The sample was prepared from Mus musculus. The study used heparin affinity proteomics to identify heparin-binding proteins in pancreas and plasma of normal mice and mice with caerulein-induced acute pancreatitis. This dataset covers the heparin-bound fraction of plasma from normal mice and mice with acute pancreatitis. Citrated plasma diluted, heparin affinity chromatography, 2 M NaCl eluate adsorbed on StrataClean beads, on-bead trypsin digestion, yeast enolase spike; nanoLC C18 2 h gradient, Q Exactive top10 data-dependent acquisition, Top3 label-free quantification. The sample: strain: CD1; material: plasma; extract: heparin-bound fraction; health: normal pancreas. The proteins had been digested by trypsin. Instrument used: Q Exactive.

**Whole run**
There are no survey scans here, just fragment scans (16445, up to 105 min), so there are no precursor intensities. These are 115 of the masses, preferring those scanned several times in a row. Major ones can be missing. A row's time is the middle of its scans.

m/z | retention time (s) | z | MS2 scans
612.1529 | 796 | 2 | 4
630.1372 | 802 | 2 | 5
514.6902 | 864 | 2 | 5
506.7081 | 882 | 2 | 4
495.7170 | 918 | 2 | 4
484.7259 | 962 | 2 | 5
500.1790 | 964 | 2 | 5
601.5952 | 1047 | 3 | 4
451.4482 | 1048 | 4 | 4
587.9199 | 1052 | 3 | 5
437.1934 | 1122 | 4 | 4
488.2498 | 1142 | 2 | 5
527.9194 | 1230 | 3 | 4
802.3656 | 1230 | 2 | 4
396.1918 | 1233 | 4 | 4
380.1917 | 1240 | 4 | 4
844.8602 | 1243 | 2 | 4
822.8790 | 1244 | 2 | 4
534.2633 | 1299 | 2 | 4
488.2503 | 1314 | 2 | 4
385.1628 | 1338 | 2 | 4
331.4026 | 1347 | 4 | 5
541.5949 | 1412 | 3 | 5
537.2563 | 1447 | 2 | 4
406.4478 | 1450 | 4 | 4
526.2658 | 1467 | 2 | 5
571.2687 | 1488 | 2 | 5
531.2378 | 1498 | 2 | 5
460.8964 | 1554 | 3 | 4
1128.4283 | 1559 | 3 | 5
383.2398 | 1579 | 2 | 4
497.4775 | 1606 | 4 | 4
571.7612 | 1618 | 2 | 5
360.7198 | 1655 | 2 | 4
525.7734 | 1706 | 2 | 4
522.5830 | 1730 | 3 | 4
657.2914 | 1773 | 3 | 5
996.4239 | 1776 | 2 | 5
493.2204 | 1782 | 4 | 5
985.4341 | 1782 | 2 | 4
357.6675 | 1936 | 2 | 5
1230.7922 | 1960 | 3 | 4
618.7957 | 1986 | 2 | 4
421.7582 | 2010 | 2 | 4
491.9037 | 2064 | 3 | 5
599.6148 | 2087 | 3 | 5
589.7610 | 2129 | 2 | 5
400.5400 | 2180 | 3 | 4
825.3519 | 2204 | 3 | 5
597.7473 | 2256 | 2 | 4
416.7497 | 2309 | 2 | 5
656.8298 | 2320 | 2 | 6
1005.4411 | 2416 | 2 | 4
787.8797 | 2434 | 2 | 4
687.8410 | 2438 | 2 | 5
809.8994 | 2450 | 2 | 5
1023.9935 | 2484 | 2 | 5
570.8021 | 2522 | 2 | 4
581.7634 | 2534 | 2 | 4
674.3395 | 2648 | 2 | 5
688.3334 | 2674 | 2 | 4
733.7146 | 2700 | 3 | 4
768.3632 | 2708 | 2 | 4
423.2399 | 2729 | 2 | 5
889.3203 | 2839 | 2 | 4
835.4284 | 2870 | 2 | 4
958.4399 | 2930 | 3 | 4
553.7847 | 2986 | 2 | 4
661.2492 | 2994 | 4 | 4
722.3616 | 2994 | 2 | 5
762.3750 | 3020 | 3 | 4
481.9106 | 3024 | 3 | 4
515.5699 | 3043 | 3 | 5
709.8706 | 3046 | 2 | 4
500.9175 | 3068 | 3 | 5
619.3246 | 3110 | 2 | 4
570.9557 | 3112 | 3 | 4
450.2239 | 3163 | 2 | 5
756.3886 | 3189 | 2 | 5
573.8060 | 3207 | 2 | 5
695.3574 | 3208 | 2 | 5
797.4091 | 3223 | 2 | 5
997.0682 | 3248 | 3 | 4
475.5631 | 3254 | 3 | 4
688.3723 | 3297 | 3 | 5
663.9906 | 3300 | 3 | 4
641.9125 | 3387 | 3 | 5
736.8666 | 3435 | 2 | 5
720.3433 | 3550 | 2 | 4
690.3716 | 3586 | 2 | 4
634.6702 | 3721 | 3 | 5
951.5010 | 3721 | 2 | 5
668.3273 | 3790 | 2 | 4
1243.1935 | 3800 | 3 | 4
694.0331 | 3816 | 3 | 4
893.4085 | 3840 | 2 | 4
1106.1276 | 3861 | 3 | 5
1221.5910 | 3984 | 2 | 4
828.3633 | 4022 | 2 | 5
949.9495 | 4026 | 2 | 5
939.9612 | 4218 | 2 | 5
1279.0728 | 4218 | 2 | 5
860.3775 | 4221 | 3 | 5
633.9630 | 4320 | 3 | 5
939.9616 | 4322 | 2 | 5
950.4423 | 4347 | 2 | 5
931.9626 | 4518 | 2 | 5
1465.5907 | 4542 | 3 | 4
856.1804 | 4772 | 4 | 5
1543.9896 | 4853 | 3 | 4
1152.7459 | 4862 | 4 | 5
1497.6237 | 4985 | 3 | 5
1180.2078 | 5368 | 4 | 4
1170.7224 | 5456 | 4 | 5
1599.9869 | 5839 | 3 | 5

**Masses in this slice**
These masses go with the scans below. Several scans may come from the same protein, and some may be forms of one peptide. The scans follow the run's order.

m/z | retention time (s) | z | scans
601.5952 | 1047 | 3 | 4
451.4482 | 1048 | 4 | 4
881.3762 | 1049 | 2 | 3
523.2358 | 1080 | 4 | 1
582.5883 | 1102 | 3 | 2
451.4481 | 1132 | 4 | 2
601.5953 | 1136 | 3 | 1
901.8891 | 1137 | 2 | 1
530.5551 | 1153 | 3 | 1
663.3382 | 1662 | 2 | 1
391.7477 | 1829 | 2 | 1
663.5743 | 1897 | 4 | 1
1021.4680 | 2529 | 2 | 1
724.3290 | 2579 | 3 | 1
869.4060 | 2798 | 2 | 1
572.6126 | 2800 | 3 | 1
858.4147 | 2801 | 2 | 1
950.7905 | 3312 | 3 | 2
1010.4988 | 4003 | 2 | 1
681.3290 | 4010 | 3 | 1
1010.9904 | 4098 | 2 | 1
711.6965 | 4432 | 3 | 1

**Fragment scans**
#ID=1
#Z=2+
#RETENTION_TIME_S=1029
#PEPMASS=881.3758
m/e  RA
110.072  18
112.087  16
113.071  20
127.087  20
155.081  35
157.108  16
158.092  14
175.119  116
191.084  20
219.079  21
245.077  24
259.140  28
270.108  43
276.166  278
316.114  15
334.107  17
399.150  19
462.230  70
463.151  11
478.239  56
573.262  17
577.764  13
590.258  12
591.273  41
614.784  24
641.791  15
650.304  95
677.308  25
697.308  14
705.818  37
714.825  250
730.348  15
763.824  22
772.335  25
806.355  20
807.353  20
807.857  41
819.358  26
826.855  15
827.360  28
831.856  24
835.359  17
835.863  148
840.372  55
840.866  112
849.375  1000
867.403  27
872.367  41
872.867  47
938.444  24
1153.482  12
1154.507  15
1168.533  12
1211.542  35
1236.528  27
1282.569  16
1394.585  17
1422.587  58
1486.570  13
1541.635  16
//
Putative peptide: M(+15.99)ADEAGSEAHREGETR (confidence 0.99)
Peak labels:
m/z 175.119: y(1)
m/z 276.166: y(2)
m/z 462.230: y(4)
m/z 591.273: y(5)
m/z 478.239: y(8)^2
m/z 614.784: y(11)^2
m/z 650.304: y(12)^2
m/z 714.825: y(13)^2
m/z 772.335: y(14)^2
m/z 807.857: y(15)^2
m/z 219.079: b(2)
m/z 334.107: b(3)
m/z 463.151: b(4)
m/z 1486.570: b(14)
m/z 157.108: y(1)-H2O
m/z 158.092: y(1)-NH3
m/z 259.140: y(2)-NH3
m/z 573.262: y(5)-H2O
m/z 730.348: y(6)-NH3
m/z 867.403: y(7)-NH3
m/z 938.444: y(8)-NH3
m/z 1154.507: y(10)-NH3
m/z 577.764: y(10)-NH3^2
m/z 1211.542: y(11)-NH3
m/z 1282.569: y(12)-NH3
m/z 641.791: y(12)-NH3^2
m/z 705.818: y(13)-H2O^2
m/z 763.824: y(14)-NH3^2
m/z 155.081: b(2)-CH4SO
m/z 270.108: b(3)-CH4SO
m/z 399.150: b(4)-CH4SO
m/z 1236.528: b(12)-CH4SO
m/z 1422.587: b(14)-CH4SO
m/z 191.084: a(2)
m/z 849.375: precursor-CH4SO^2
m/z 872.367: precursor-H2O^2
m/z 872.867: precursor-NH3^2
m/z 245.077: DE internal
m/z 316.114: ADE internal
m/z 110.072: Imm-H
m/z 112.087: Imm-R-NH3

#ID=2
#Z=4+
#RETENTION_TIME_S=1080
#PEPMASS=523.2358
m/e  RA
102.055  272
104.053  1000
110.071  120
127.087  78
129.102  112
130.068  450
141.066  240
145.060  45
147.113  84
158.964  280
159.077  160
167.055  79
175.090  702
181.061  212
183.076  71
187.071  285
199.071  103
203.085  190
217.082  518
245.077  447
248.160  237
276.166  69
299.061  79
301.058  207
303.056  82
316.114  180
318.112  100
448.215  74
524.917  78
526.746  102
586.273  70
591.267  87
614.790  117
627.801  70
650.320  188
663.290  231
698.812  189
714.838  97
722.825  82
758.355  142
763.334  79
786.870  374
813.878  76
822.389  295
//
Putative peptide: MADEAGSEAHREGETRN(+0.98)TK (confidence 0.95)
Peak labels:
m/z 147.113: y(1)
m/z 248.160: y(2)
m/z 650.320: y(11)^2
m/z 714.838: y(12)^2
m/z 758.355: y(13)^2
m/z 786.870: y(14)^2
m/z 524.917: y(14)^3
m/z 822.389: y(15)^2
m/z 203.085: b(2)
m/z 318.112: b(3)
m/z 129.102: y(1)-H2O
m/z 813.878: y(15)-NH3^2
m/z 175.090: a(2)
m/z 145.060: GS internal
m/z 159.077: AD-CO internal
m/z 187.071: AD internal
m/z 199.071: SE-H2O internal
m/z 217.082: SE internal
m/z 245.077: DE internal
m/z 316.114: ADE internal
m/z 102.055: Imm-E
m/z 104.053: Imm-M
m/z 110.071: Imm-H

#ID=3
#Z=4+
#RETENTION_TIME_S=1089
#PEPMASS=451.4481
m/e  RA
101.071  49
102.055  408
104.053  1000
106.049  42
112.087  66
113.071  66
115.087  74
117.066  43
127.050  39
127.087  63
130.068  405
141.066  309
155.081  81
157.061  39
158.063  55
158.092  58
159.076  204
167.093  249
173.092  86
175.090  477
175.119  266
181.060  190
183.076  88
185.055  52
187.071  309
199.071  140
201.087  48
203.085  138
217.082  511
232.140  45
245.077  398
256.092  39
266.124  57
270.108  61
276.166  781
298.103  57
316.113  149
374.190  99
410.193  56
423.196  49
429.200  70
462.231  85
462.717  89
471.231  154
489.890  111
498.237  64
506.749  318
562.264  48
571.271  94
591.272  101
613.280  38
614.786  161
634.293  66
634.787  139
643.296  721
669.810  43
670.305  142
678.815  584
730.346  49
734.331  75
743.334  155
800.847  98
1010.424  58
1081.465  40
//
Compared with scan 1, this peptide measures about 41.03 Da heavier. The peaks in common include that scan's y(1), y(2), y(4) and y(5).
Putative peptide: MADEAGSEAH(+57.02)REGETR (confidence 0.90)
Peak labels:
m/z 175.119: y(1)
m/z 276.166: y(2)
m/z 462.231: y(4)
m/z 591.272: y(5)
m/z 374.190: y(6)^2
m/z 471.231: y(7)^2
m/z 506.749: y(8)^2
m/z 571.271: y(9)^2
m/z 614.786: y(10)^2
m/z 410.193: y(10)^3
m/z 643.296: y(11)^2
m/z 429.200: y(11)^3
m/z 678.815: y(12)^2
m/z 743.334: y(13)^2
m/z 800.847: y(14)^2
m/z 203.085: b(2)
m/z 158.092: y(1)-NH3
m/z 730.346: y(6)-NH3
m/z 462.717: y(7)-NH3^2
m/z 498.237: y(8)-NH3^2
m/z 562.264: y(9)-H2O^2
m/z 634.293: y(11)-H2O^2
m/z 634.787: y(11)-NH3^2
m/z 669.810: y(12)-H2O^2
m/z 670.305: y(12)-NH3^2
m/z 734.331: y(13)-H2O^2
m/z 175.090: a(2)
m/z 159.076: AD-CO internal
m/z 173.092: EA-CO internal
m/z 183.076: EA-H2O internal
m/z 187.071: AD internal
m/z 199.071: SE-H2O internal
m/z 201.087: EA internal
m/z 217.082: SE internal
m/z 245.077: DE internal
m/z 266.124: AH(+57.02) internal
m/z 298.103: ADE-H2O internal
m/z 316.113: ADE internal
m/z 102.055: Imm-E
m/z 104.053: Imm-M
m/z 112.087: Imm-R-NH3

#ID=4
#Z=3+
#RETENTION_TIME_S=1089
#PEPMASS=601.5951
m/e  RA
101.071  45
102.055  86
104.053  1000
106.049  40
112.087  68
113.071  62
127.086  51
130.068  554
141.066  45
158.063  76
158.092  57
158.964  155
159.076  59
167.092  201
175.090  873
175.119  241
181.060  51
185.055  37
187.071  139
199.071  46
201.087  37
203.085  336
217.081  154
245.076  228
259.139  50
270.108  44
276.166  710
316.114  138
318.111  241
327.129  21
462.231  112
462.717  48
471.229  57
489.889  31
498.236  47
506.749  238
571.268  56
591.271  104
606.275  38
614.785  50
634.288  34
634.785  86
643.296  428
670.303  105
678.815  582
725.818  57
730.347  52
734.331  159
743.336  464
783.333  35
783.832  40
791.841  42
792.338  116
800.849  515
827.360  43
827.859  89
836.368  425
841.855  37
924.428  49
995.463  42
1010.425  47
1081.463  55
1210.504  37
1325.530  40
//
Same neutral mass as scan 3, in a different charge state and at about the same time. Shared peaks include scan 3's y(7)^2, y(8)^2, y(9)^2, y(10)^2, y(11)^2, y(12)^2, y(13)^2 and y(14)^2.
Putative peptide: MADEAGSEAH(+57.02)REGETR (confidence 0.75); else something else (confidence 0.25)
Peak labels:
m/z 175.119: y(1)
m/z 276.166: y(2)
m/z 462.231: y(4)
m/z 591.271: y(5)
m/z 471.229: y(7)^2
m/z 506.749: y(8)^2
m/z 571.268: y(9)^2
m/z 614.785: y(10)^2
m/z 643.296: y(11)^2
m/z 678.815: y(12)^2
m/z 743.336: y(13)^2
m/z 800.849: y(14)^2
m/z 836.368: y(15)^2
m/z 203.085: b(2)
m/z 318.111: b(3)
m/z 158.092: y(1)-NH3
m/z 259.139: y(2)-NH3
m/z 730.347: y(6)-NH3
m/z 924.428: y(7)-NH3
m/z 462.717: y(7)-NH3^2
m/z 995.463: y(8)-NH3
m/z 498.236: y(8)-NH3^2
m/z 606.275: y(10)-NH3^2
m/z 634.288: y(11)-H2O^2
m/z 634.785: y(11)-NH3^2
m/z 670.303: y(12)-NH3^2
m/z 734.331: y(13)-H2O^2
m/z 791.841: y(14)-H2O^2
m/z 792.338: y(14)-NH3^2
m/z 827.360: y(15)-H2O^2
m/z 827.859: y(15)-NH3^2
m/z 175.090: a(2)
m/z 159.076: AD-CO internal
m/z 187.071: AD internal
m/z 199.071: SE-H2O internal
m/z 201.087: EA internal
m/z 217.081: SE internal
m/z 245.076: DE internal
m/z 316.114: ADE internal
m/z 102.055: Imm-E
m/z 104.053: Imm-M
m/z 112.087: Imm-R-NH3

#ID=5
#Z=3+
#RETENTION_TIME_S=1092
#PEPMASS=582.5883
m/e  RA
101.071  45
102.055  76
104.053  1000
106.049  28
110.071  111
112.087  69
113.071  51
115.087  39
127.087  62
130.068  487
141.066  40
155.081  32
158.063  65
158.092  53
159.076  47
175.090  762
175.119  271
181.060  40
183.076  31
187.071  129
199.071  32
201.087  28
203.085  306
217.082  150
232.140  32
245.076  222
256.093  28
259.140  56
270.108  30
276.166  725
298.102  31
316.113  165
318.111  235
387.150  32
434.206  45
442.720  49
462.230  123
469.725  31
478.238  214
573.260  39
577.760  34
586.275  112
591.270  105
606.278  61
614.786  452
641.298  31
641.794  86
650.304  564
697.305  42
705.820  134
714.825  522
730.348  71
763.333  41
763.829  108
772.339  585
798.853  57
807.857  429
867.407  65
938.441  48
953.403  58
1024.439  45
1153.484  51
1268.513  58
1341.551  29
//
Against scan 3, the neutral mass is about 57.02 Da lighter. Recurring here: scan 3's b(2), y(1), y(2), y(4) and y(5). Moved by the same mass, divided by the ion's charge: scan 3's y(7)^2 to 442.720, y(8)^2 to 478.238, y(10)^2 to 586.275, y(11)^2 to 614.786, y(12)^2 to 650.304.
Putative peptide: MADEAGSEAHREGETR (confidence 0.99)
Peak labels:
m/z 175.119: y(1)
m/z 276.166: y(2)
m/z 462.230: y(4)
m/z 591.270: y(5)
m/z 442.720: y(7)^2
m/z 478.238: y(8)^2
m/z 586.275: y(10)^2
m/z 614.786: y(11)^2
m/z 650.304: y(12)^2
m/z 714.825: y(13)^2
m/z 772.339: y(14)^2
m/z 807.857: y(15)^2
m/z 203.085: b(2)
m/z 318.111: b(3)
m/z 1341.551: b(13)
m/z 158.092: y(1)-NH3
m/z 259.140: y(2)-NH3
m/z 573.260: y(5)-H2O
m/z 730.348: y(6)-NH3
m/z 867.407: y(7)-NH3
m/z 434.206: y(7)-NH3^2
m/z 938.441: y(8)-NH3
m/z 469.725: y(8)-NH3^2
m/z 577.760: y(10)-NH3^2
m/z 606.278: y(11)-NH3^2
m/z 641.298: y(12)-H2O^2
m/z 641.794: y(12)-NH3^2
m/z 705.820: y(13)-H2O^2
m/z 763.333: y(14)-H2O^2
m/z 763.829: y(14)-NH3^2
m/z 798.853: y(15)-H2O^2
m/z 175.090: a(2)
m/z 159.076: AD-CO internal
m/z 183.076: EA-H2O internal
m/z 187.071: AD internal
m/z 199.071: SE-H2O internal
m/z 201.087: EA internal
m/z 217.082: SE internal
m/z 245.076: DE internal
m/z 298.102: ADE-H2O internal
m/z 316.113: ADE internal
m/z 387.150: ADEA internal
m/z 102.055: Imm-E
m/z 104.053: Imm-M
m/z 110.071: Imm-H
m/z 112.087: Imm-R-NH3

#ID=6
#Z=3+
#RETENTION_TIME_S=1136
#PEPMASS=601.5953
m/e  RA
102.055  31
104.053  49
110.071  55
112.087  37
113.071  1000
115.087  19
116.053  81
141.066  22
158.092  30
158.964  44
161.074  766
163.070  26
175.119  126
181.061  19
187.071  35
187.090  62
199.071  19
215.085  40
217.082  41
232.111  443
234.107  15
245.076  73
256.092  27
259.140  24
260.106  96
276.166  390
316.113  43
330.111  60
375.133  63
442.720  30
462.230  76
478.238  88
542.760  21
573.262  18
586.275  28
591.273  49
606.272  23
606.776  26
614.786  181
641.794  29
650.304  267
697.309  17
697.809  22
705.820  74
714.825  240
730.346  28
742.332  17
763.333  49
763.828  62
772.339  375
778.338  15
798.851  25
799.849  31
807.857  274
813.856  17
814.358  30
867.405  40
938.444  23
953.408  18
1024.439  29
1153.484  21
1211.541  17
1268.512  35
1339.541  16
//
Same neutral mass as scan 3, at another charge. A modification may sit on another residue here, which would move the fragments between the two sites. Recurring here: that scan's y(1), y(2), y(4) and y(5).
Putative peptide: (+57.02)-MADEAGSEAHREGETR (confidence 0.90)
Peak labels:
m/z 175.119: y(1)
m/z 276.166: y(2)
m/z 462.230: y(4)
m/z 591.273: y(5)
m/z 442.720: y(7)^2
m/z 478.238: y(8)^2
m/z 542.760: y(9)^2
m/z 586.275: y(10)^2
m/z 614.786: y(11)^2
m/z 650.304: y(12)^2
m/z 714.825: y(13)^2
m/z 772.339: y(14)^2
m/z 807.857: y(15)^2
m/z 260.106: b(2)
m/z 375.133: b(3)
m/z 158.092: y(1)-NH3
m/z 259.140: y(2)-NH3
m/z 573.262: y(5)-H2O
m/z 730.346: y(6)-NH3
m/z 867.405: y(7)-NH3
m/z 938.444: y(8)-NH3
m/z 1211.541: y(11)-NH3
m/z 606.272: y(11)-NH3^2
m/z 641.794: y(12)-NH3^2
m/z 705.820: y(13)-H2O^2
m/z 763.333: y(14)-H2O^2
m/z 763.828: y(14)-NH3^2
m/z 798.851: y(15)-H2O^2
m/z 161.074: a(1)
m/z 232.111: a(2)
m/z 187.071: AD internal
m/z 199.071: SE-H2O internal
m/z 217.082: SE internal
m/z 245.076: DE internal
m/z 316.113: ADE internal
m/z 102.055: Imm-E
m/z 104.053: Imm-M
m/z 110.071: Imm-H
m/z 112.087: Imm-R-NH3
m/z 606.776: y(11)-NH3^2 isotope

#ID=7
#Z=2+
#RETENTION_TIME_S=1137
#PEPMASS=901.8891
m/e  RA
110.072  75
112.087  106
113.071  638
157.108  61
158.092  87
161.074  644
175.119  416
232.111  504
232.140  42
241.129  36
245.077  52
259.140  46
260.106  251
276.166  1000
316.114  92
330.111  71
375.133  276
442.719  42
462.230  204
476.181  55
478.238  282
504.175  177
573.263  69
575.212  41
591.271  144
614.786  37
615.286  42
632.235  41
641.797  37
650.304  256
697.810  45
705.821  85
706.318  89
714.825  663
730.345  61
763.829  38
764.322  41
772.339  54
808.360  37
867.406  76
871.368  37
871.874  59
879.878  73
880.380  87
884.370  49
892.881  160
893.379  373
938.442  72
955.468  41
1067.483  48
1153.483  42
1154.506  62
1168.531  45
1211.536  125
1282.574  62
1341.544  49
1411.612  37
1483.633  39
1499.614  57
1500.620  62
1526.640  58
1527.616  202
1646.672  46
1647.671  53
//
Same neutral mass as scan 3, in a different charge state. A modification may sit on another residue here, which would move the fragments between the two sites. Shared peaks include scan 3's y(1), y(2), y(4) and y(5).
Putative peptide: (+57.02)-MADEAGSEAHREGETR (confidence 0.65); else something else (confidence 0.35)
Peak labels:
m/z 175.119: y(1)
m/z 276.166: y(2)
m/z 462.230: y(4)
m/z 591.271: y(5)
m/z 955.468: y(8)
m/z 478.238: y(8)^2
m/z 614.786: y(11)^2
m/z 650.304: y(12)^2
m/z 714.825: y(13)^2
m/z 772.339: y(14)^2
m/z 260.106: b(2)
m/z 375.133: b(3)
m/z 504.175: b(4)
m/z 575.212: b(5)
m/z 632.235: b(6)
m/z 1341.544: b(12)
m/z 1527.616: b(14)
m/z 157.108: y(1)-H2O
m/z 158.092: y(1)-NH3
m/z 259.140: y(2)-NH3
m/z 573.263: y(5)-H2O
m/z 730.345: y(6)-NH3
m/z 867.406: y(7)-NH3
m/z 938.442: y(8)-NH3
m/z 1067.483: y(9)-NH3
m/z 1154.506: y(10)-NH3
m/z 1211.536: y(11)-NH3
m/z 1282.574: y(12)-NH3
m/z 641.797: y(12)-NH3^2
m/z 1411.612: y(13)-NH3
m/z 705.821: y(13)-H2O^2
m/z 706.318: y(13)-NH3^2
m/z 1526.640: y(14)-NH3
m/z 763.829: y(14)-NH3^2
m/z 161.074: a(1)
m/z 232.111: a(2)
m/z 476.181: a(4)
m/z 1499.614: a(14)
m/z 892.881: precursor-H2O^2
m/z 893.379: precursor-NH3^2
m/z 245.077: DE internal
m/z 316.114: ADE internal
m/z 110.072: Imm-H
m/z 112.087: Imm-R-NH3
m/z 615.286: y(11)^2 isotope
m/z 1500.620: a(14) isotope

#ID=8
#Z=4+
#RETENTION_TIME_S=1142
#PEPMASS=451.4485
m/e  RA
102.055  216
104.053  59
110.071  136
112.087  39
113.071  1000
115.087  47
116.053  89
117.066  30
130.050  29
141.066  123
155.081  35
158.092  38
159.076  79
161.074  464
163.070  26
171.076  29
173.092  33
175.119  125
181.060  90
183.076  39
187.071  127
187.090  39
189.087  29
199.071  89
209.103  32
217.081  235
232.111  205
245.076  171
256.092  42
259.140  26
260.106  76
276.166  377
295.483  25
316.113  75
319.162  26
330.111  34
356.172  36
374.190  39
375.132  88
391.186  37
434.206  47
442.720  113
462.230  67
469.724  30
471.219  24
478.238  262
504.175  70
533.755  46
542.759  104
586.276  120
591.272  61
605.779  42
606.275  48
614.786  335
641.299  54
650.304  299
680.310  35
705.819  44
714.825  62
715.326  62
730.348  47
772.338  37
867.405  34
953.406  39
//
The same neutral mass as scan 6, in a different charge state and at about the same time. The peaks in common include scan 6's y(7)^2, y(8)^2, y(9)^2, y(10)^2, y(11)^2, y(12)^2, y(13)^2 and y(14)^2.
Putative peptide: (+57.02)-MADEAGSEAHREGETR (confidence 0.70); else something else (confidence 0.30)
Peak labels:
m/z 175.119: y(1)
m/z 276.166: y(2)
m/z 462.230: y(4)
m/z 591.272: y(5)
m/z 374.190: y(6)^2
m/z 442.720: y(7)^2
m/z 295.483: y(7)^3
m/z 478.238: y(8)^2
m/z 319.162: y(8)^3
m/z 542.759: y(9)^2
m/z 586.276: y(10)^2
m/z 391.186: y(10)^3
m/z 614.786: y(11)^2
m/z 650.304: y(12)^2
m/z 714.825: y(13)^2
m/z 772.338: y(14)^2
m/z 260.106: b(2)
m/z 375.132: b(3)
m/z 504.175: b(4)
m/z 158.092: y(1)-NH3
m/z 259.140: y(2)-NH3
m/z 730.348: y(6)-NH3
m/z 867.405: y(7)-NH3
m/z 434.206: y(7)-NH3^2
m/z 469.724: y(8)-NH3^2
m/z 533.755: y(9)-H2O^2
m/z 605.779: y(11)-H2O^2
m/z 606.275: y(11)-NH3^2
m/z 641.299: y(12)-H2O^2
m/z 705.819: y(13)-H2O^2
m/z 161.074: a(1)
m/z 232.111: a(2)
m/z 159.076: AD-CO internal
m/z 187.071: AD internal
m/z 189.087: SE-CO internal
m/z 199.071: SE-H2O internal
m/z 209.103: AH internal
m/z 217.081: SE internal
m/z 245.076: DE internal
m/z 316.113: ADE internal
m/z 102.055: Imm-E
m/z 104.053: Imm-M
m/z 110.071: Imm-H
m/z 112.087: Imm-R-NH3
m/z 715.326: y(13)^2 isotope

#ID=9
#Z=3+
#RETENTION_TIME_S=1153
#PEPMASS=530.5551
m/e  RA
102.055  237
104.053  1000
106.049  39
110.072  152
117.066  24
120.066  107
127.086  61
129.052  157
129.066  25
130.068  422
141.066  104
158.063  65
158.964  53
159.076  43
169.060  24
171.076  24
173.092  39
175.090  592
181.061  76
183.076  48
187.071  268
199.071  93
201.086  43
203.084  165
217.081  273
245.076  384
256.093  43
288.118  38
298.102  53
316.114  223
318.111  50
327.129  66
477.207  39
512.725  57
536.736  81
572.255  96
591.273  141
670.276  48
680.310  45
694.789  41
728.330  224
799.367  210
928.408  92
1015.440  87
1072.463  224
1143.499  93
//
Relative to scan 5, this peptide measures about 156.10 Da lighter. Recurring here: scan 5's b(2) and b(3). Moved by the same mass, divided by the ion's charge: that scan's y(2) to 120.066 (y(1) here), y(11)^2 to 536.736 (y(10)^2 here), y(12)^2 to 572.255 (y(11)^2 here).
Putative peptide: MADEAGSEAHREGET (confidence 0.99)
Peak labels:
m/z 120.066: y(1)
m/z 591.273: y(5)
m/z 728.330: y(6)
m/z 799.367: y(7)
m/z 928.408: y(8)
m/z 1015.440: y(9)
m/z 1072.463: y(10)
m/z 536.736: y(10)^2
m/z 1143.499: y(11)
m/z 572.255: y(11)^2
m/z 203.084: b(2)
m/z 318.111: b(3)
m/z 102.055: y(1)-H2O
m/z 288.118: y(3)-H2O
m/z 175.090: a(2)
m/z 129.066: AG internal
m/z 159.076: AD-CO internal
m/z 173.092: EA-CO internal
m/z 183.076: EA-H2O internal
m/z 187.071: AD internal
m/z 199.071: SE-H2O internal
m/z 201.086: EA internal
m/z 217.081: SE internal
m/z 245.076: DE internal
m/z 298.102: ADE-H2O internal
m/z 316.114: ADE internal
m/z 104.053: Imm-M
m/z 110.072: Imm-H

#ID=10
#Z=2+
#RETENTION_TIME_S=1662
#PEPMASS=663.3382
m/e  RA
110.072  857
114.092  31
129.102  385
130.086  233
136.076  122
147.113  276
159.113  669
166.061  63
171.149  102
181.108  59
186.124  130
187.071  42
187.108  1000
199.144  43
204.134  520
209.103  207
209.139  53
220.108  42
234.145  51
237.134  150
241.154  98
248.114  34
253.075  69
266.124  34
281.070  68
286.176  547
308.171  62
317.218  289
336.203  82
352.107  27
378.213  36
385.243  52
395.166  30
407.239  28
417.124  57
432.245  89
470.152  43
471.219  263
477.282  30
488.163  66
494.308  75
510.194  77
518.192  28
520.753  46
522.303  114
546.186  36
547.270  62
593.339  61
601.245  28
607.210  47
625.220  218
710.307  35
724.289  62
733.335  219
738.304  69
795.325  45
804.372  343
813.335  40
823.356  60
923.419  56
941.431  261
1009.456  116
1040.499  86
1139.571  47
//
Putative peptide: SVVVHAGEDDLGK (confidence 0.99)
Peak labels:
m/z 147.113: y(1)
m/z 204.134: y(2)
m/z 317.218: y(3)
m/z 432.245: y(4)
m/z 547.270: y(5)
m/z 733.335: y(7)
m/z 804.372: y(8)
m/z 941.431: y(9)
m/z 471.219: y(9)^2
m/z 1040.499: y(10)
m/z 520.753: y(10)^2
m/z 1139.571: y(11)
m/z 187.108: b(2)
m/z 286.176: b(3)
m/z 385.243: b(4)
m/z 522.303: b(5)
m/z 593.339: b(6)
m/z 1009.456: b(10)
m/z 129.102: y(1)-H2O
m/z 130.086: y(1)-NH3
m/z 186.124: y(2)-H2O
m/z 923.419: y(9)-H2O
m/z 159.113: a(2)
m/z 494.308: a(5)
m/z 171.149: VV-CO internal
m/z 181.108: HA-CO internal
m/z 187.071: GE internal
m/z 199.144: VV internal
m/z 209.103: HA internal
m/z 209.139: VH-CO internal
m/z 237.134: VH internal
m/z 266.124: HAG internal
m/z 308.171: VHA internal
m/z 336.203: VVH internal
m/z 395.166: HAGE internal
m/z 407.239: VVHA internal
m/z 417.124: GEDD internal
m/z 110.072: Imm-H

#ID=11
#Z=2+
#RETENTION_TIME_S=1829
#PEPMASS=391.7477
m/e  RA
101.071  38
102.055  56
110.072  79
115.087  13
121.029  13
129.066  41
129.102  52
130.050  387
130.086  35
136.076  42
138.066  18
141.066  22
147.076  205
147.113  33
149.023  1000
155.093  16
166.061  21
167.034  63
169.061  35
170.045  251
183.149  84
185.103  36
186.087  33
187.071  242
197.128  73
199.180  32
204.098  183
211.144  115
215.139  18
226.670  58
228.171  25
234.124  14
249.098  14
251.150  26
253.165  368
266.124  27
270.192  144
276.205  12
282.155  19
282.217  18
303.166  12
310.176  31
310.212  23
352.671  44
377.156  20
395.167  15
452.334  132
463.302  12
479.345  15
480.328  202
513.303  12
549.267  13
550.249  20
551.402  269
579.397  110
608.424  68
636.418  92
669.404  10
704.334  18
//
Putative peptide: IRPLVGQ (confidence 0.99)
Peak labels:
m/z 147.076: y(1)
m/z 204.098: y(2)
m/z 303.166: y(3)
m/z 513.303: y(5)
m/z 669.404: y(6)
m/z 270.192: b(2)
m/z 480.328: b(4)
m/z 579.397: b(5)
m/z 636.418: b(6)
m/z 129.066: y(1)-H2O
m/z 130.050: y(1)-NH3
m/z 186.087: y(2)-H2O
m/z 187.071: y(2)-NH3
m/z 253.165: b(2)-NH3
m/z 463.302: b(4)-NH3
m/z 452.334: a(4)
m/z 551.402: a(5)
m/z 608.424: a(6)
m/z 310.212: PLV internal
m/z 101.071: Imm-Q

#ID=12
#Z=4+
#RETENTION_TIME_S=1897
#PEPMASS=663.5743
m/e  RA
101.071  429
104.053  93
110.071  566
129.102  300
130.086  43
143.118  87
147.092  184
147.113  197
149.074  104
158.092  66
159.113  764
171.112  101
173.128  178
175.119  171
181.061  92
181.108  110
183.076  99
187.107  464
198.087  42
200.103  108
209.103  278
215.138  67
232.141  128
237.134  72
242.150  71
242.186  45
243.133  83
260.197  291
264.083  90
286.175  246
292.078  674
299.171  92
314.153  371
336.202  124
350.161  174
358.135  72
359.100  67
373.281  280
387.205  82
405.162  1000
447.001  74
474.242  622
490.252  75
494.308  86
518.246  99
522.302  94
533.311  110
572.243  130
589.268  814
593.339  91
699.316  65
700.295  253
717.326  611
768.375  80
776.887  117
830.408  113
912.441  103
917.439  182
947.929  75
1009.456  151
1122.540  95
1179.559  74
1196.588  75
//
Compared with scan 10, the neutral mass is about 1325.61 Da heavier. Shared peaks include scan 10's b(2), b(3), b(5), b(6) and b(10).
Putative peptide: SVVVHAGEDDLGKGGNQASLQN(+0.98)GNAGR (confidence 0.98)
Peak labels:
m/z 175.119: y(1)
m/z 232.141: y(2)
m/z 474.242: y(5)
m/z 589.268: y(6)
m/z 717.326: y(7)
m/z 830.408: y(8)
m/z 917.439: y(9)
m/z 187.107: b(2)
m/z 286.175: b(3)
m/z 522.302: b(5)
m/z 593.339: b(6)
m/z 1009.456: b(10)
m/z 1122.540: b(11)
m/z 1179.559: b(12)
m/z 768.375: b(16)^2
m/z 158.092: y(1)-NH3
m/z 572.243: y(6)-NH3
m/z 700.295: y(7)-NH3
m/z 159.113: a(2)
m/z 494.308: a(5)
m/z 143.118: LG-CO internal
m/z 171.112: LG internal
m/z 181.108: HA-CO internal
m/z 200.103: QA internal
m/z 209.103: HA internal
m/z 237.134: VH internal
m/z 242.150: LQ internal
m/z 336.202: VVH internal
m/z 358.135: N(+0.98)GNA internal
m/z 101.071: Imm-Q
m/z 110.071: Imm-H

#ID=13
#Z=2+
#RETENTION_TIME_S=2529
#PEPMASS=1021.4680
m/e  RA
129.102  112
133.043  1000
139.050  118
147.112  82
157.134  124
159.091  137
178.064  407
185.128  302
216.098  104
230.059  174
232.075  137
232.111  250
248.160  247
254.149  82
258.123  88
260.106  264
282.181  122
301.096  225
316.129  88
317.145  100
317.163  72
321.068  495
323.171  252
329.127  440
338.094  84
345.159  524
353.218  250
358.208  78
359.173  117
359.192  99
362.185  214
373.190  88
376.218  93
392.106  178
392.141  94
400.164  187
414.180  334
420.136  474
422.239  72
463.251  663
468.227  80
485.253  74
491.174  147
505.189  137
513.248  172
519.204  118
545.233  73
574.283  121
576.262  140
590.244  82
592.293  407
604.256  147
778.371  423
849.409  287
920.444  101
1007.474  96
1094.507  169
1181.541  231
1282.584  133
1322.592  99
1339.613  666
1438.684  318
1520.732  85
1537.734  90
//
Putative peptide: LAC(+57.02)C(+57.02)VVGTSSSAAWESQTK (confidence 0.99)
Peak labels:
m/z 147.112: y(1)
m/z 248.160: y(2)
m/z 376.218: y(3)
m/z 463.251: y(4)
m/z 592.293: y(5)
m/z 778.371: y(6)
m/z 849.409: y(7)
m/z 920.444: y(8)
m/z 1007.474: y(9)
m/z 1094.507: y(10)
m/z 1181.541: y(11)
m/z 1282.584: y(12)
m/z 1339.613: y(13)
m/z 1438.684: y(14)
m/z 1537.734: y(15)
m/z 185.128: b(2)
m/z 345.159: b(3)
m/z 505.189: b(4)
m/z 604.256: b(5)
m/z 129.102: y(1)-H2O
m/z 358.208: y(3)-H2O
m/z 359.192: y(3)-NH3
m/z 574.283: y(5)-H2O
m/z 1322.592: y(13)-NH3
m/z 1520.732: y(15)-NH3
m/z 157.134: a(2)
m/z 317.163: a(3)
m/z 576.262: a(5)
m/z 216.098: SQ internal
m/z 232.075: AC(+57.02) internal
m/z 232.111: C(+57.02)V-CO internal
m/z 258.123: AW internal
m/z 260.106: C(+57.02)V internal
m/z 316.129: WE internal
m/z 317.145: SQT internal
m/z 321.068: C(+57.02)C(+57.02) internal
m/z 359.173: C(+57.02)VV internal
m/z 392.106: AC(+57.02)C(+57.02) internal
m/z 420.136: C(+57.02)C(+57.02)V internal
m/z 491.174: AC(+57.02)C(+57.02)V internal
m/z 519.204: C(+57.02)C(+57.02)VV internal
m/z 133.043: Imm-C(cam)
m/z 159.091: Imm-W

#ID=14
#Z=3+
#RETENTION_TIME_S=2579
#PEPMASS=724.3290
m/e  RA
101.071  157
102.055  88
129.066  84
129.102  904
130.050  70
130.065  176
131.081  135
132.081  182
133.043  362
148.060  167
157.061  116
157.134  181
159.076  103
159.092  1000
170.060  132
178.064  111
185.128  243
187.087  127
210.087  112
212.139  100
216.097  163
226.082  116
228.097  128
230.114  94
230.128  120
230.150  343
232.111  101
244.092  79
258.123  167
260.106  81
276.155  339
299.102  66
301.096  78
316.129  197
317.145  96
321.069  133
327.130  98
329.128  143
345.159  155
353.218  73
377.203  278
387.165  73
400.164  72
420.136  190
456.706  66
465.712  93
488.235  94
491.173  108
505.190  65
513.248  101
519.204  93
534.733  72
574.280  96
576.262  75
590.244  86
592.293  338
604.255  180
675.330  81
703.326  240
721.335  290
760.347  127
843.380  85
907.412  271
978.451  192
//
Relative to scan 13, this peptide measures about 129.04 Da heavier. Recurring here: scan 13's b(2), b(3), b(4) and b(5). Moved by the same mass: scan 13's y(1) to 276.155 (y(2) here), y(2) to 377.203 (y(3) here), y(4) to 592.293 (y(5) here), y(5) to 721.335 (y(6) here), y(6) to 907.412 (y(7) here).
Putative peptide: LAC(+57.02)C(+57.02)VVGTSSSAAWESQTKE (confidence 0.99)
Peak labels:
m/z 148.060: y(1)
m/z 276.155: y(2)
m/z 377.203: y(3)
m/z 592.293: y(5)
m/z 721.335: y(6)
m/z 907.412: y(7)
m/z 978.451: y(8)
m/z 185.128: b(2)
m/z 345.159: b(3)
m/z 505.190: b(4)
m/z 604.255: b(5)
m/z 703.326: b(6)
m/z 760.347: b(7)
m/z 130.050: y(1)-H2O
m/z 488.235: y(4)-NH3
m/z 574.280: y(5)-H2O
m/z 843.380: b(8)-H2O
m/z 157.134: a(2)
m/z 576.262: a(5)
m/z 675.330: a(6)
m/z 131.081: GT-CO internal
m/z 159.076: GT internal
m/z 212.139: TK-H2O internal
m/z 216.097: SQ internal
m/z 230.114: QT internal
m/z 230.128: AW-CO internal
m/z 230.150: TK internal
m/z 232.111: C(+57.02)V-CO internal
m/z 258.123: AW internal
m/z 260.106: C(+57.02)V internal
m/z 316.129: WE internal
m/z 317.145: SQT internal
m/z 321.069: C(+57.02)C(+57.02) internal
m/z 387.165: AWE internal
m/z 420.136: C(+57.02)C(+57.02)V internal
m/z 491.173: AC(+57.02)C(+57.02)V internal
m/z 519.204: C(+57.02)C(+57.02)VV internal
m/z 101.071: Imm-Q
m/z 102.055: Imm-E
m/z 133.043: Imm-C(cam)
m/z 159.092: Imm-W

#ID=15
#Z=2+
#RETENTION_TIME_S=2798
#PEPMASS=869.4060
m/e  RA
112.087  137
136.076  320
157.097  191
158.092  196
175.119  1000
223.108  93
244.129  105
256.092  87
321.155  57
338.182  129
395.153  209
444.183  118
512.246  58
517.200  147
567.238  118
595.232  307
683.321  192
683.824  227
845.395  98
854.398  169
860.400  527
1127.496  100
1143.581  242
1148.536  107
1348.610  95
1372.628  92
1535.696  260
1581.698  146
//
Putative peptide: VGSEAEGYALQVSSYR with a sodium ion in place of a proton (+21.982 Da) (unlocalised) (confidence 0.90)
Peak labels:
m/z 175.119: y(1)
m/z 338.182: y(2)
m/z 512.246: y(4)
m/z 1143.581: y(10)
m/z 157.097: b(2)
m/z 244.129: b(3)
m/z 395.153: b(4)
m/z 595.232: b(6)
m/z 1127.496: b(11)
m/z 158.092: y(1)-NH3
m/z 321.155: y(2)-NH3
m/z 567.238: a(6)
m/z 860.400: precursor-H2O^2
m/z 112.087: Imm-R-NH3
m/z 136.076: Imm-Y

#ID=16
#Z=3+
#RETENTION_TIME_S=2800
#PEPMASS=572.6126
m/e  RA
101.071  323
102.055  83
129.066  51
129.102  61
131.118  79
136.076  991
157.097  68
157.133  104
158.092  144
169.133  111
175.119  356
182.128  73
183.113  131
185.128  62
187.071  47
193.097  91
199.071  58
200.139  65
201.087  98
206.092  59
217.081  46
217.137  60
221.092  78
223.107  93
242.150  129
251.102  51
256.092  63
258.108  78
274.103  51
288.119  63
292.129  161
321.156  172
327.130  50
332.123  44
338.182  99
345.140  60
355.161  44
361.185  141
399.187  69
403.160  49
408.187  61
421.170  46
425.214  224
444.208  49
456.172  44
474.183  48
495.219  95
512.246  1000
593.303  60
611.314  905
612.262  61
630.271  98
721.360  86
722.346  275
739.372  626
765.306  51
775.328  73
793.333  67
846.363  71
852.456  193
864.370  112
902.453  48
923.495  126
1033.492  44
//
Against scan 15, this peptide measures about 21.98 Da lighter. Recurring here: scan 15's b(2), y(1), y(2) and y(4).
Putative peptide: VGSEAEGYALQVSSYR (confidence 0.99)
Peak labels:
m/z 175.119: y(1)
m/z 338.182: y(2)
m/z 425.214: y(3)
m/z 512.246: y(4)
m/z 611.314: y(5)
m/z 739.372: y(6)
m/z 852.456: y(7)
m/z 923.495: y(8)
m/z 157.097: b(2)
m/z 444.208: b(5)
m/z 630.271: b(7)
m/z 793.333: b(8)
m/z 864.370: b(9)
m/z 158.092: y(1)-NH3
m/z 321.156: y(2)-NH3
m/z 408.187: y(3)-NH3
m/z 495.219: y(4)-NH3
m/z 593.303: y(5)-H2O
m/z 721.360: y(6)-H2O
m/z 722.346: y(6)-NH3
m/z 361.185: y(6)-H2O^2
m/z 355.161: b(4)-H2O
m/z 612.262: b(7)-H2O
m/z 775.328: b(8)-H2O
m/z 846.363: b(9)-H2O
m/z 129.102: a(2)
m/z 157.133: AL-CO internal
m/z 185.128: AL internal
m/z 187.071: EG internal
m/z 193.097: GY-CO internal
m/z 199.071: SE-H2O internal
m/z 201.087: EA internal
m/z 217.081: SE internal
m/z 221.092: GY internal
m/z 223.107: SY-CO internal
m/z 242.150: LQ internal
m/z 251.102: SY internal
m/z 256.092: GSE-H2O internal
m/z 258.108: AEG internal
m/z 274.103: GSE internal
m/z 288.119: SEA internal
m/z 292.129: GYA internal
m/z 345.140: GSEA internal
m/z 421.170: AEGY internal
m/z 101.071: Imm-Q
m/z 102.055: Imm-E
m/z 136.076: Imm-Y

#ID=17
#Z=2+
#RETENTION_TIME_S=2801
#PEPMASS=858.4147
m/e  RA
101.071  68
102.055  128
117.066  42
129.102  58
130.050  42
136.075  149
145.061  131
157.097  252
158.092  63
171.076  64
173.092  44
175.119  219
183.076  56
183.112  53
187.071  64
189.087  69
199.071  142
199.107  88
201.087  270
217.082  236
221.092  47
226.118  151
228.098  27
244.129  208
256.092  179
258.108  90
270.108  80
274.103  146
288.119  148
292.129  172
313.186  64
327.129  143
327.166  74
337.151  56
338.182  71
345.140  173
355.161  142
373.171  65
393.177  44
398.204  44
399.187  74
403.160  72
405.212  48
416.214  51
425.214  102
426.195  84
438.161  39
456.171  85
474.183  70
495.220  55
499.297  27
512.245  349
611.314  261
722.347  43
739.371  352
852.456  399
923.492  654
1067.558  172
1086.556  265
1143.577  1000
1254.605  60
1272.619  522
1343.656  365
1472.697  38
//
The same neutral mass as scan 16, in a different charge state and at about the same time. Shared peaks include that scan's y(1), y(2), y(3), y(4), y(5), y(6), y(7) and y(8).
Putative peptide: VGSEAEGYALQVSSYR (confidence 0.99)
Peak labels:
m/z 175.119: y(1)
m/z 338.182: y(2)
m/z 425.214: y(3)
m/z 512.245: y(4)
m/z 611.314: y(5)
m/z 739.371: y(6)
m/z 852.456: y(7)
m/z 923.492: y(8)
m/z 1086.556: y(9)
m/z 1143.577: y(10)
m/z 1272.619: y(11)
m/z 1343.656: y(12)
m/z 1472.697: y(13)
m/z 157.097: b(2)
m/z 244.129: b(3)
m/z 373.171: b(4)
m/z 158.092: y(1)-NH3
m/z 495.220: y(4)-NH3
m/z 722.347: y(6)-NH3
m/z 1254.605: y(11)-H2O
m/z 226.118: b(3)-H2O
m/z 355.161: b(4)-H2O
m/z 426.195: b(5)-H2O
m/z 129.102: a(2)
m/z 117.066: GS-CO internal
m/z 145.061: GS internal
m/z 173.092: EA-CO internal
m/z 183.076: EA-H2O internal
m/z 187.071: EG internal
m/z 189.087: SE-CO internal
m/z 199.071: SE-H2O internal
m/z 201.087: EA internal
m/z 217.082: SE internal
m/z 221.092: GY internal
m/z 256.092: GSE-H2O internal
m/z 258.108: AEG internal
m/z 270.108: SEA-H2O internal
m/z 274.103: GSE internal
m/z 288.119: SEA internal
m/z 292.129: GYA internal
m/z 313.186: ALQ internal
m/z 345.140: GSEA internal
m/z 405.212: GYAL internal
m/z 101.071: Imm-Q
m/z 102.055: Imm-E
m/z 136.075: Imm-Y

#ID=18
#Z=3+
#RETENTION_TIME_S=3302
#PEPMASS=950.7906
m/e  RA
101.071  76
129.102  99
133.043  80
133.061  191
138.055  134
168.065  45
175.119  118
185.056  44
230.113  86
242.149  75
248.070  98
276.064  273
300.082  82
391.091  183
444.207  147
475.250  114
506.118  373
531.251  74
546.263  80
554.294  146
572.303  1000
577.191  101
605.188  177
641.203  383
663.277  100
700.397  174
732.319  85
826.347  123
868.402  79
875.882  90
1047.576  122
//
Putative peptide: DC(+57.02)DDVLQTQTSGAQNGIFSIKPPGSSK (confidence 0.90)
Peak labels:
m/z 475.250: y(5)
m/z 572.303: y(6)
m/z 700.397: y(7)
m/z 1047.576: y(10)
m/z 276.064: b(2)
m/z 391.091: b(3)
m/z 506.118: b(4)
m/z 605.188: b(5)
m/z 129.102: y(1)-H2O
m/z 554.294: y(6)-H2O
m/z 248.070: a(2)
m/z 577.191: a(5)
m/z 230.113: QT internal
m/z 242.149: LQ internal
m/z 101.071: Imm-Q
m/z 133.043: Imm-C(cam)

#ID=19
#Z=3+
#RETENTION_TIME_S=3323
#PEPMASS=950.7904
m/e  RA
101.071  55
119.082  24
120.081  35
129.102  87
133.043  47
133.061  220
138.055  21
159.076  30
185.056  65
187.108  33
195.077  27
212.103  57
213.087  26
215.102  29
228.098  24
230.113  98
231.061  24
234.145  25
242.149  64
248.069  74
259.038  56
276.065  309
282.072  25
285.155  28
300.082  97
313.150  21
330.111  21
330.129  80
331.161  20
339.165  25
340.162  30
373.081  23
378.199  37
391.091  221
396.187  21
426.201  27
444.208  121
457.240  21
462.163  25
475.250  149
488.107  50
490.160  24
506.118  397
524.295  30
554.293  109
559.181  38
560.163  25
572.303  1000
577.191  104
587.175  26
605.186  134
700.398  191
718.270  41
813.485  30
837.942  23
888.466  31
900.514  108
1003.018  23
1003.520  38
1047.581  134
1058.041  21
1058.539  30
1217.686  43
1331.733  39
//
The same precursor as scan 18 and at about the same time. Shared peaks include scan 18's b(2), b(3), b(4), b(5), y(5), y(6), y(7) and y(10).
Putative peptide: DC(+57.02)DDVLQTQTSGAQNGIFSIKPPGSSK (confidence 0.99)
Peak labels:
m/z 234.145: y(2)
m/z 378.199: y(4)
m/z 475.250: y(5)
m/z 572.303: y(6)
m/z 700.398: y(7)
m/z 813.485: y(8)
m/z 900.514: y(9)
m/z 1047.581: y(10)
m/z 524.295: y(10)^2
m/z 1217.686: y(12)
m/z 1331.733: y(13)
m/z 837.942: y(17)^2
m/z 888.466: y(18)^2
m/z 1003.018: y(20)^2
m/z 276.065: b(2)
m/z 391.091: b(3)
m/z 506.118: b(4)
m/z 605.186: b(5)
m/z 718.270: b(6)
m/z 129.102: y(1)-H2O
m/z 457.240: y(5)-H2O
m/z 554.293: y(6)-H2O
m/z 1058.041: y(21)-H2O^2
m/z 1058.539: y(21)-NH3^2
m/z 373.081: b(3)-H2O
m/z 488.107: b(4)-H2O
m/z 587.175: b(5)-H2O
m/z 248.069: a(2)
m/z 577.191: a(5)
m/z 187.108: DV-CO internal
m/z 212.103: QT-H2O internal
m/z 215.102: DV internal
m/z 230.113: QT internal
m/z 231.061: DD internal
m/z 242.149: LQ internal
m/z 285.155: NGI internal
m/z 313.150: TQT-H2O internal
m/z 330.129: DDV internal
m/z 331.161: TQT internal
m/z 339.165: PPGS internal
m/z 426.201: PPGSS internal
m/z 490.160: C(+57.02)DDV internal
m/z 101.071: Imm-Q
m/z 120.081: Imm-F
m/z 133.043: Imm-C(cam)
m/z 1003.520: y(20)^2 isotope

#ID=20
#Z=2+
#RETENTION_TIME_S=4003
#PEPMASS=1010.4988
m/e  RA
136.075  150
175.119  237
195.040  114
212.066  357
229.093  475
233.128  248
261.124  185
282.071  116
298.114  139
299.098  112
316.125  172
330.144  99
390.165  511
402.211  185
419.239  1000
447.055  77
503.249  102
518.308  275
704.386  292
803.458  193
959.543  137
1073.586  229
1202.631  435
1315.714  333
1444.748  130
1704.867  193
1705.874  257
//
Putative peptide: NNSPYEIENGVVWVPFR (confidence 0.99)
Peak labels:
m/z 175.119: y(1)
m/z 419.239: y(3)
m/z 518.308: y(4)
m/z 704.386: y(5)
m/z 803.458: y(6)
m/z 959.543: y(8)
m/z 1073.586: y(9)
m/z 1202.631: y(10)
m/z 1315.714: y(11)
m/z 1444.748: y(12)
m/z 1704.867: y(14)
m/z 229.093: b(2)
m/z 316.125: b(3)
m/z 402.211: y(3)-NH3
m/z 212.066: b(2)-NH3
m/z 298.114: b(3)-H2O
m/z 299.098: b(3)-NH3
m/z 233.128: PY-CO internal
m/z 261.124: PY internal
m/z 390.165: PYE internal
m/z 503.249: PYEI internal
m/z 136.075: Imm-Y
m/z 1705.874: y(14) isotope

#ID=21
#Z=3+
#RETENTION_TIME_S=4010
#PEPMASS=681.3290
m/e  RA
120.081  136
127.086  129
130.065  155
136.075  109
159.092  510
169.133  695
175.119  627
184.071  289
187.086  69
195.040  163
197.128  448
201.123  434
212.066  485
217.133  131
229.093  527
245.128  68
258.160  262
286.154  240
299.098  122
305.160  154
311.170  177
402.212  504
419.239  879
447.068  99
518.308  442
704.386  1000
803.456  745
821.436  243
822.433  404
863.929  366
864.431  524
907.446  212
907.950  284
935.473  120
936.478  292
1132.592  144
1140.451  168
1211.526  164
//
Relative to scan 20, this peptide measures about 21.98 Da heavier. Shared peaks include scan 20's b(2), y(1), y(3), y(4), y(5) and y(6).
Putative peptide: NNSPYEIENGVVWVPFR with a sodium ion in place of a proton (+21.982 Da) (unlocalised) (confidence 0.90)
Peak labels:
m/z 175.119: y(1)
m/z 419.239: y(3)
m/z 518.308: y(4)
m/z 704.386: y(5)
m/z 803.456: y(6)
m/z 863.929: y(14)^2
m/z 907.446: y(15)^2
m/z 229.093: b(2)
m/z 1140.451: b(10)
m/z 305.160: y(2)-NH3
m/z 402.212: y(3)-NH3
m/z 212.066: b(2)-NH3
m/z 299.098: b(3)-NH3
m/z 169.133: VP-CO internal
m/z 197.128: VP internal
m/z 217.133: PF-CO internal
m/z 245.128: PF internal
m/z 258.160: VW-CO internal
m/z 286.154: VW internal
m/z 120.081: Imm-F
m/z 136.075: Imm-Y
m/z 159.092: Imm-W
m/z 864.431: y(14)^2 isotope
m/z 907.950: y(15)^2 isotope

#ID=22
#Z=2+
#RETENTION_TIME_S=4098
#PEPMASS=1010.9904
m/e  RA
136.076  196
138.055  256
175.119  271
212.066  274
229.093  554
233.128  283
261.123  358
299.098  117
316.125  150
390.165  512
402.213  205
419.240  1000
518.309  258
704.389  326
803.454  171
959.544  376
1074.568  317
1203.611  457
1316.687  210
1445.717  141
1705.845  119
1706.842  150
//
Compared with scan 20, the neutral mass is about 0.98 Da heavier. The peaks in common include scan 20's b(2), b(3), y(1), y(3), y(4), y(5), y(6) and y(8). Shifted by that mass: scan 20's y(9) to 1074.568, y(10) to 1203.611, y(11) to 1316.687, y(14) to 1705.845.
Putative peptide: NNSPYEIEN(+0.98)GVVWVPFR (confidence 0.99)
Peak labels:
m/z 175.119: y(1)
m/z 419.240: y(3)
m/z 518.309: y(4)
m/z 704.389: y(5)
m/z 803.454: y(6)
m/z 959.544: y(8)
m/z 1074.568: y(9)
m/z 1203.611: y(10)
m/z 1316.687: y(11)
m/z 1705.845: y(14)
m/z 229.093: b(2)
m/z 316.125: b(3)
m/z 402.213: y(3)-NH3
m/z 212.066: b(2)-NH3
m/z 299.098: b(3)-NH3
m/z 233.128: PY-CO internal
m/z 261.123: PY internal
m/z 390.165: PYE internal
m/z 136.076: Imm-Y
m/z 1706.842: y(14) isotope

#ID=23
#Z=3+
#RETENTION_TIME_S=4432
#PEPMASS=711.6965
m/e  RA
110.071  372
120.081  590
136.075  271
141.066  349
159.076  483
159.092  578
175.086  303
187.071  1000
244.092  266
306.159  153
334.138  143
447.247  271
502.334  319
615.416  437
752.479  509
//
Putative peptide: GEGEFWLGNDYLHLLTLR (confidence 0.90)
Peak labels:
m/z 502.334: y(4)
m/z 615.416: y(5)
m/z 752.479: y(6)
m/z 187.071: b(2)
m/z 244.092: b(3)
m/z 159.076: a(2)
m/z 334.138: GEF internal
m/z 110.071: Imm-H
m/z 120.081: Imm-F
m/z 136.075: Imm-Y
m/z 159.092: Imm-W

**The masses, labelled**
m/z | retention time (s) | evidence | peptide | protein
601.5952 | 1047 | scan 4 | MADEAGSEAH(+57.02)REGETR (uncertain) | Fga, if the peptide is right
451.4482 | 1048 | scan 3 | MADEAGSEAH(+57.02)REGETR | Fga
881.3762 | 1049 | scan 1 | M(+15.99)ADEAGSEAHREGETR | Fga
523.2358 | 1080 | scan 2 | MADEAGSEAHREGETRN(+0.98)TK | Fga
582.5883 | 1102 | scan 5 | MADEAGSEAHREGETR | Fga
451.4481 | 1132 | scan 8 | (+57.02)-MADEAGSEAHREGETR (uncertain) | Fga, if the peptide is right
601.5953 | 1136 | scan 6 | (+57.02)-MADEAGSEAHREGETR | Fga
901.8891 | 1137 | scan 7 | (+57.02)-MADEAGSEAHREGETR (uncertain) | Fga, if the peptide is right
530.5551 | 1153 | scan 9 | MADEAGSEAHREGET | Fga
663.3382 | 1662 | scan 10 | SVVVHAGEDDLGK | Sod3
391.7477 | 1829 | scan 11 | IRPLVGQ | Fga
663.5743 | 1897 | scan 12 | SVVVHAGEDDLGKGGNQASLQN(+0.98)GNAGR | Sod3
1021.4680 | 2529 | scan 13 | LAC(+57.02)C(+57.02)VVGTSSSAAWESQTK | Sod3
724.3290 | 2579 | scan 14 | LAC(+57.02)C(+57.02)VVGTSSSAAWESQTKE | Sod3
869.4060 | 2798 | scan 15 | VGSEAEGYALQVSSYR plus a sodium ion in place of a proton (+21.982 Da), site not determined | Fga
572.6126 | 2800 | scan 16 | VGSEAEGYALQVSSYR | Fga
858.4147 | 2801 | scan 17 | VGSEAEGYALQVSSYR | Fga
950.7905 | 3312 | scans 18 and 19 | DC(+57.02)DDVLQTQTSGAQNGIFSIKPPGSSK | Fga
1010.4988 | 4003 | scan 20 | NNSPYEIENGVVWVPFR | Fga
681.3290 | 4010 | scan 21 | NNSPYEIENGVVWVPFR with a sodium ion in place of a proton (+21.982 Da) (unlocalised) | Fga
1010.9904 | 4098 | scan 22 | NNSPYEIEN(+0.98)GVVWVPFR | Fga
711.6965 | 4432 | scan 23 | GEGEFWLGNDYLHLLTLR | Fga

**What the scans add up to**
- Scans 1, 2, 3, 5, 6, 9, 11, 15, 16, 17, 18, 19, 20, 21, 22 and 23: 8 peptides of Fibrinogen alpha chain (Fga, E9PV24). These scans cover residues 525-543, 554-580, 626-643, 667-682, 754-770 and 783-789 of its 789 residues. Scans 4, 7 and 8 may belong here too.
- Scans 10, 12, 13 and 14: 4 peptides of Extracellular superoxide dismutase [Cu-Zn] (Sod3, O09164). These scans cover residues 191-217 and 219-238 of its 251 residues.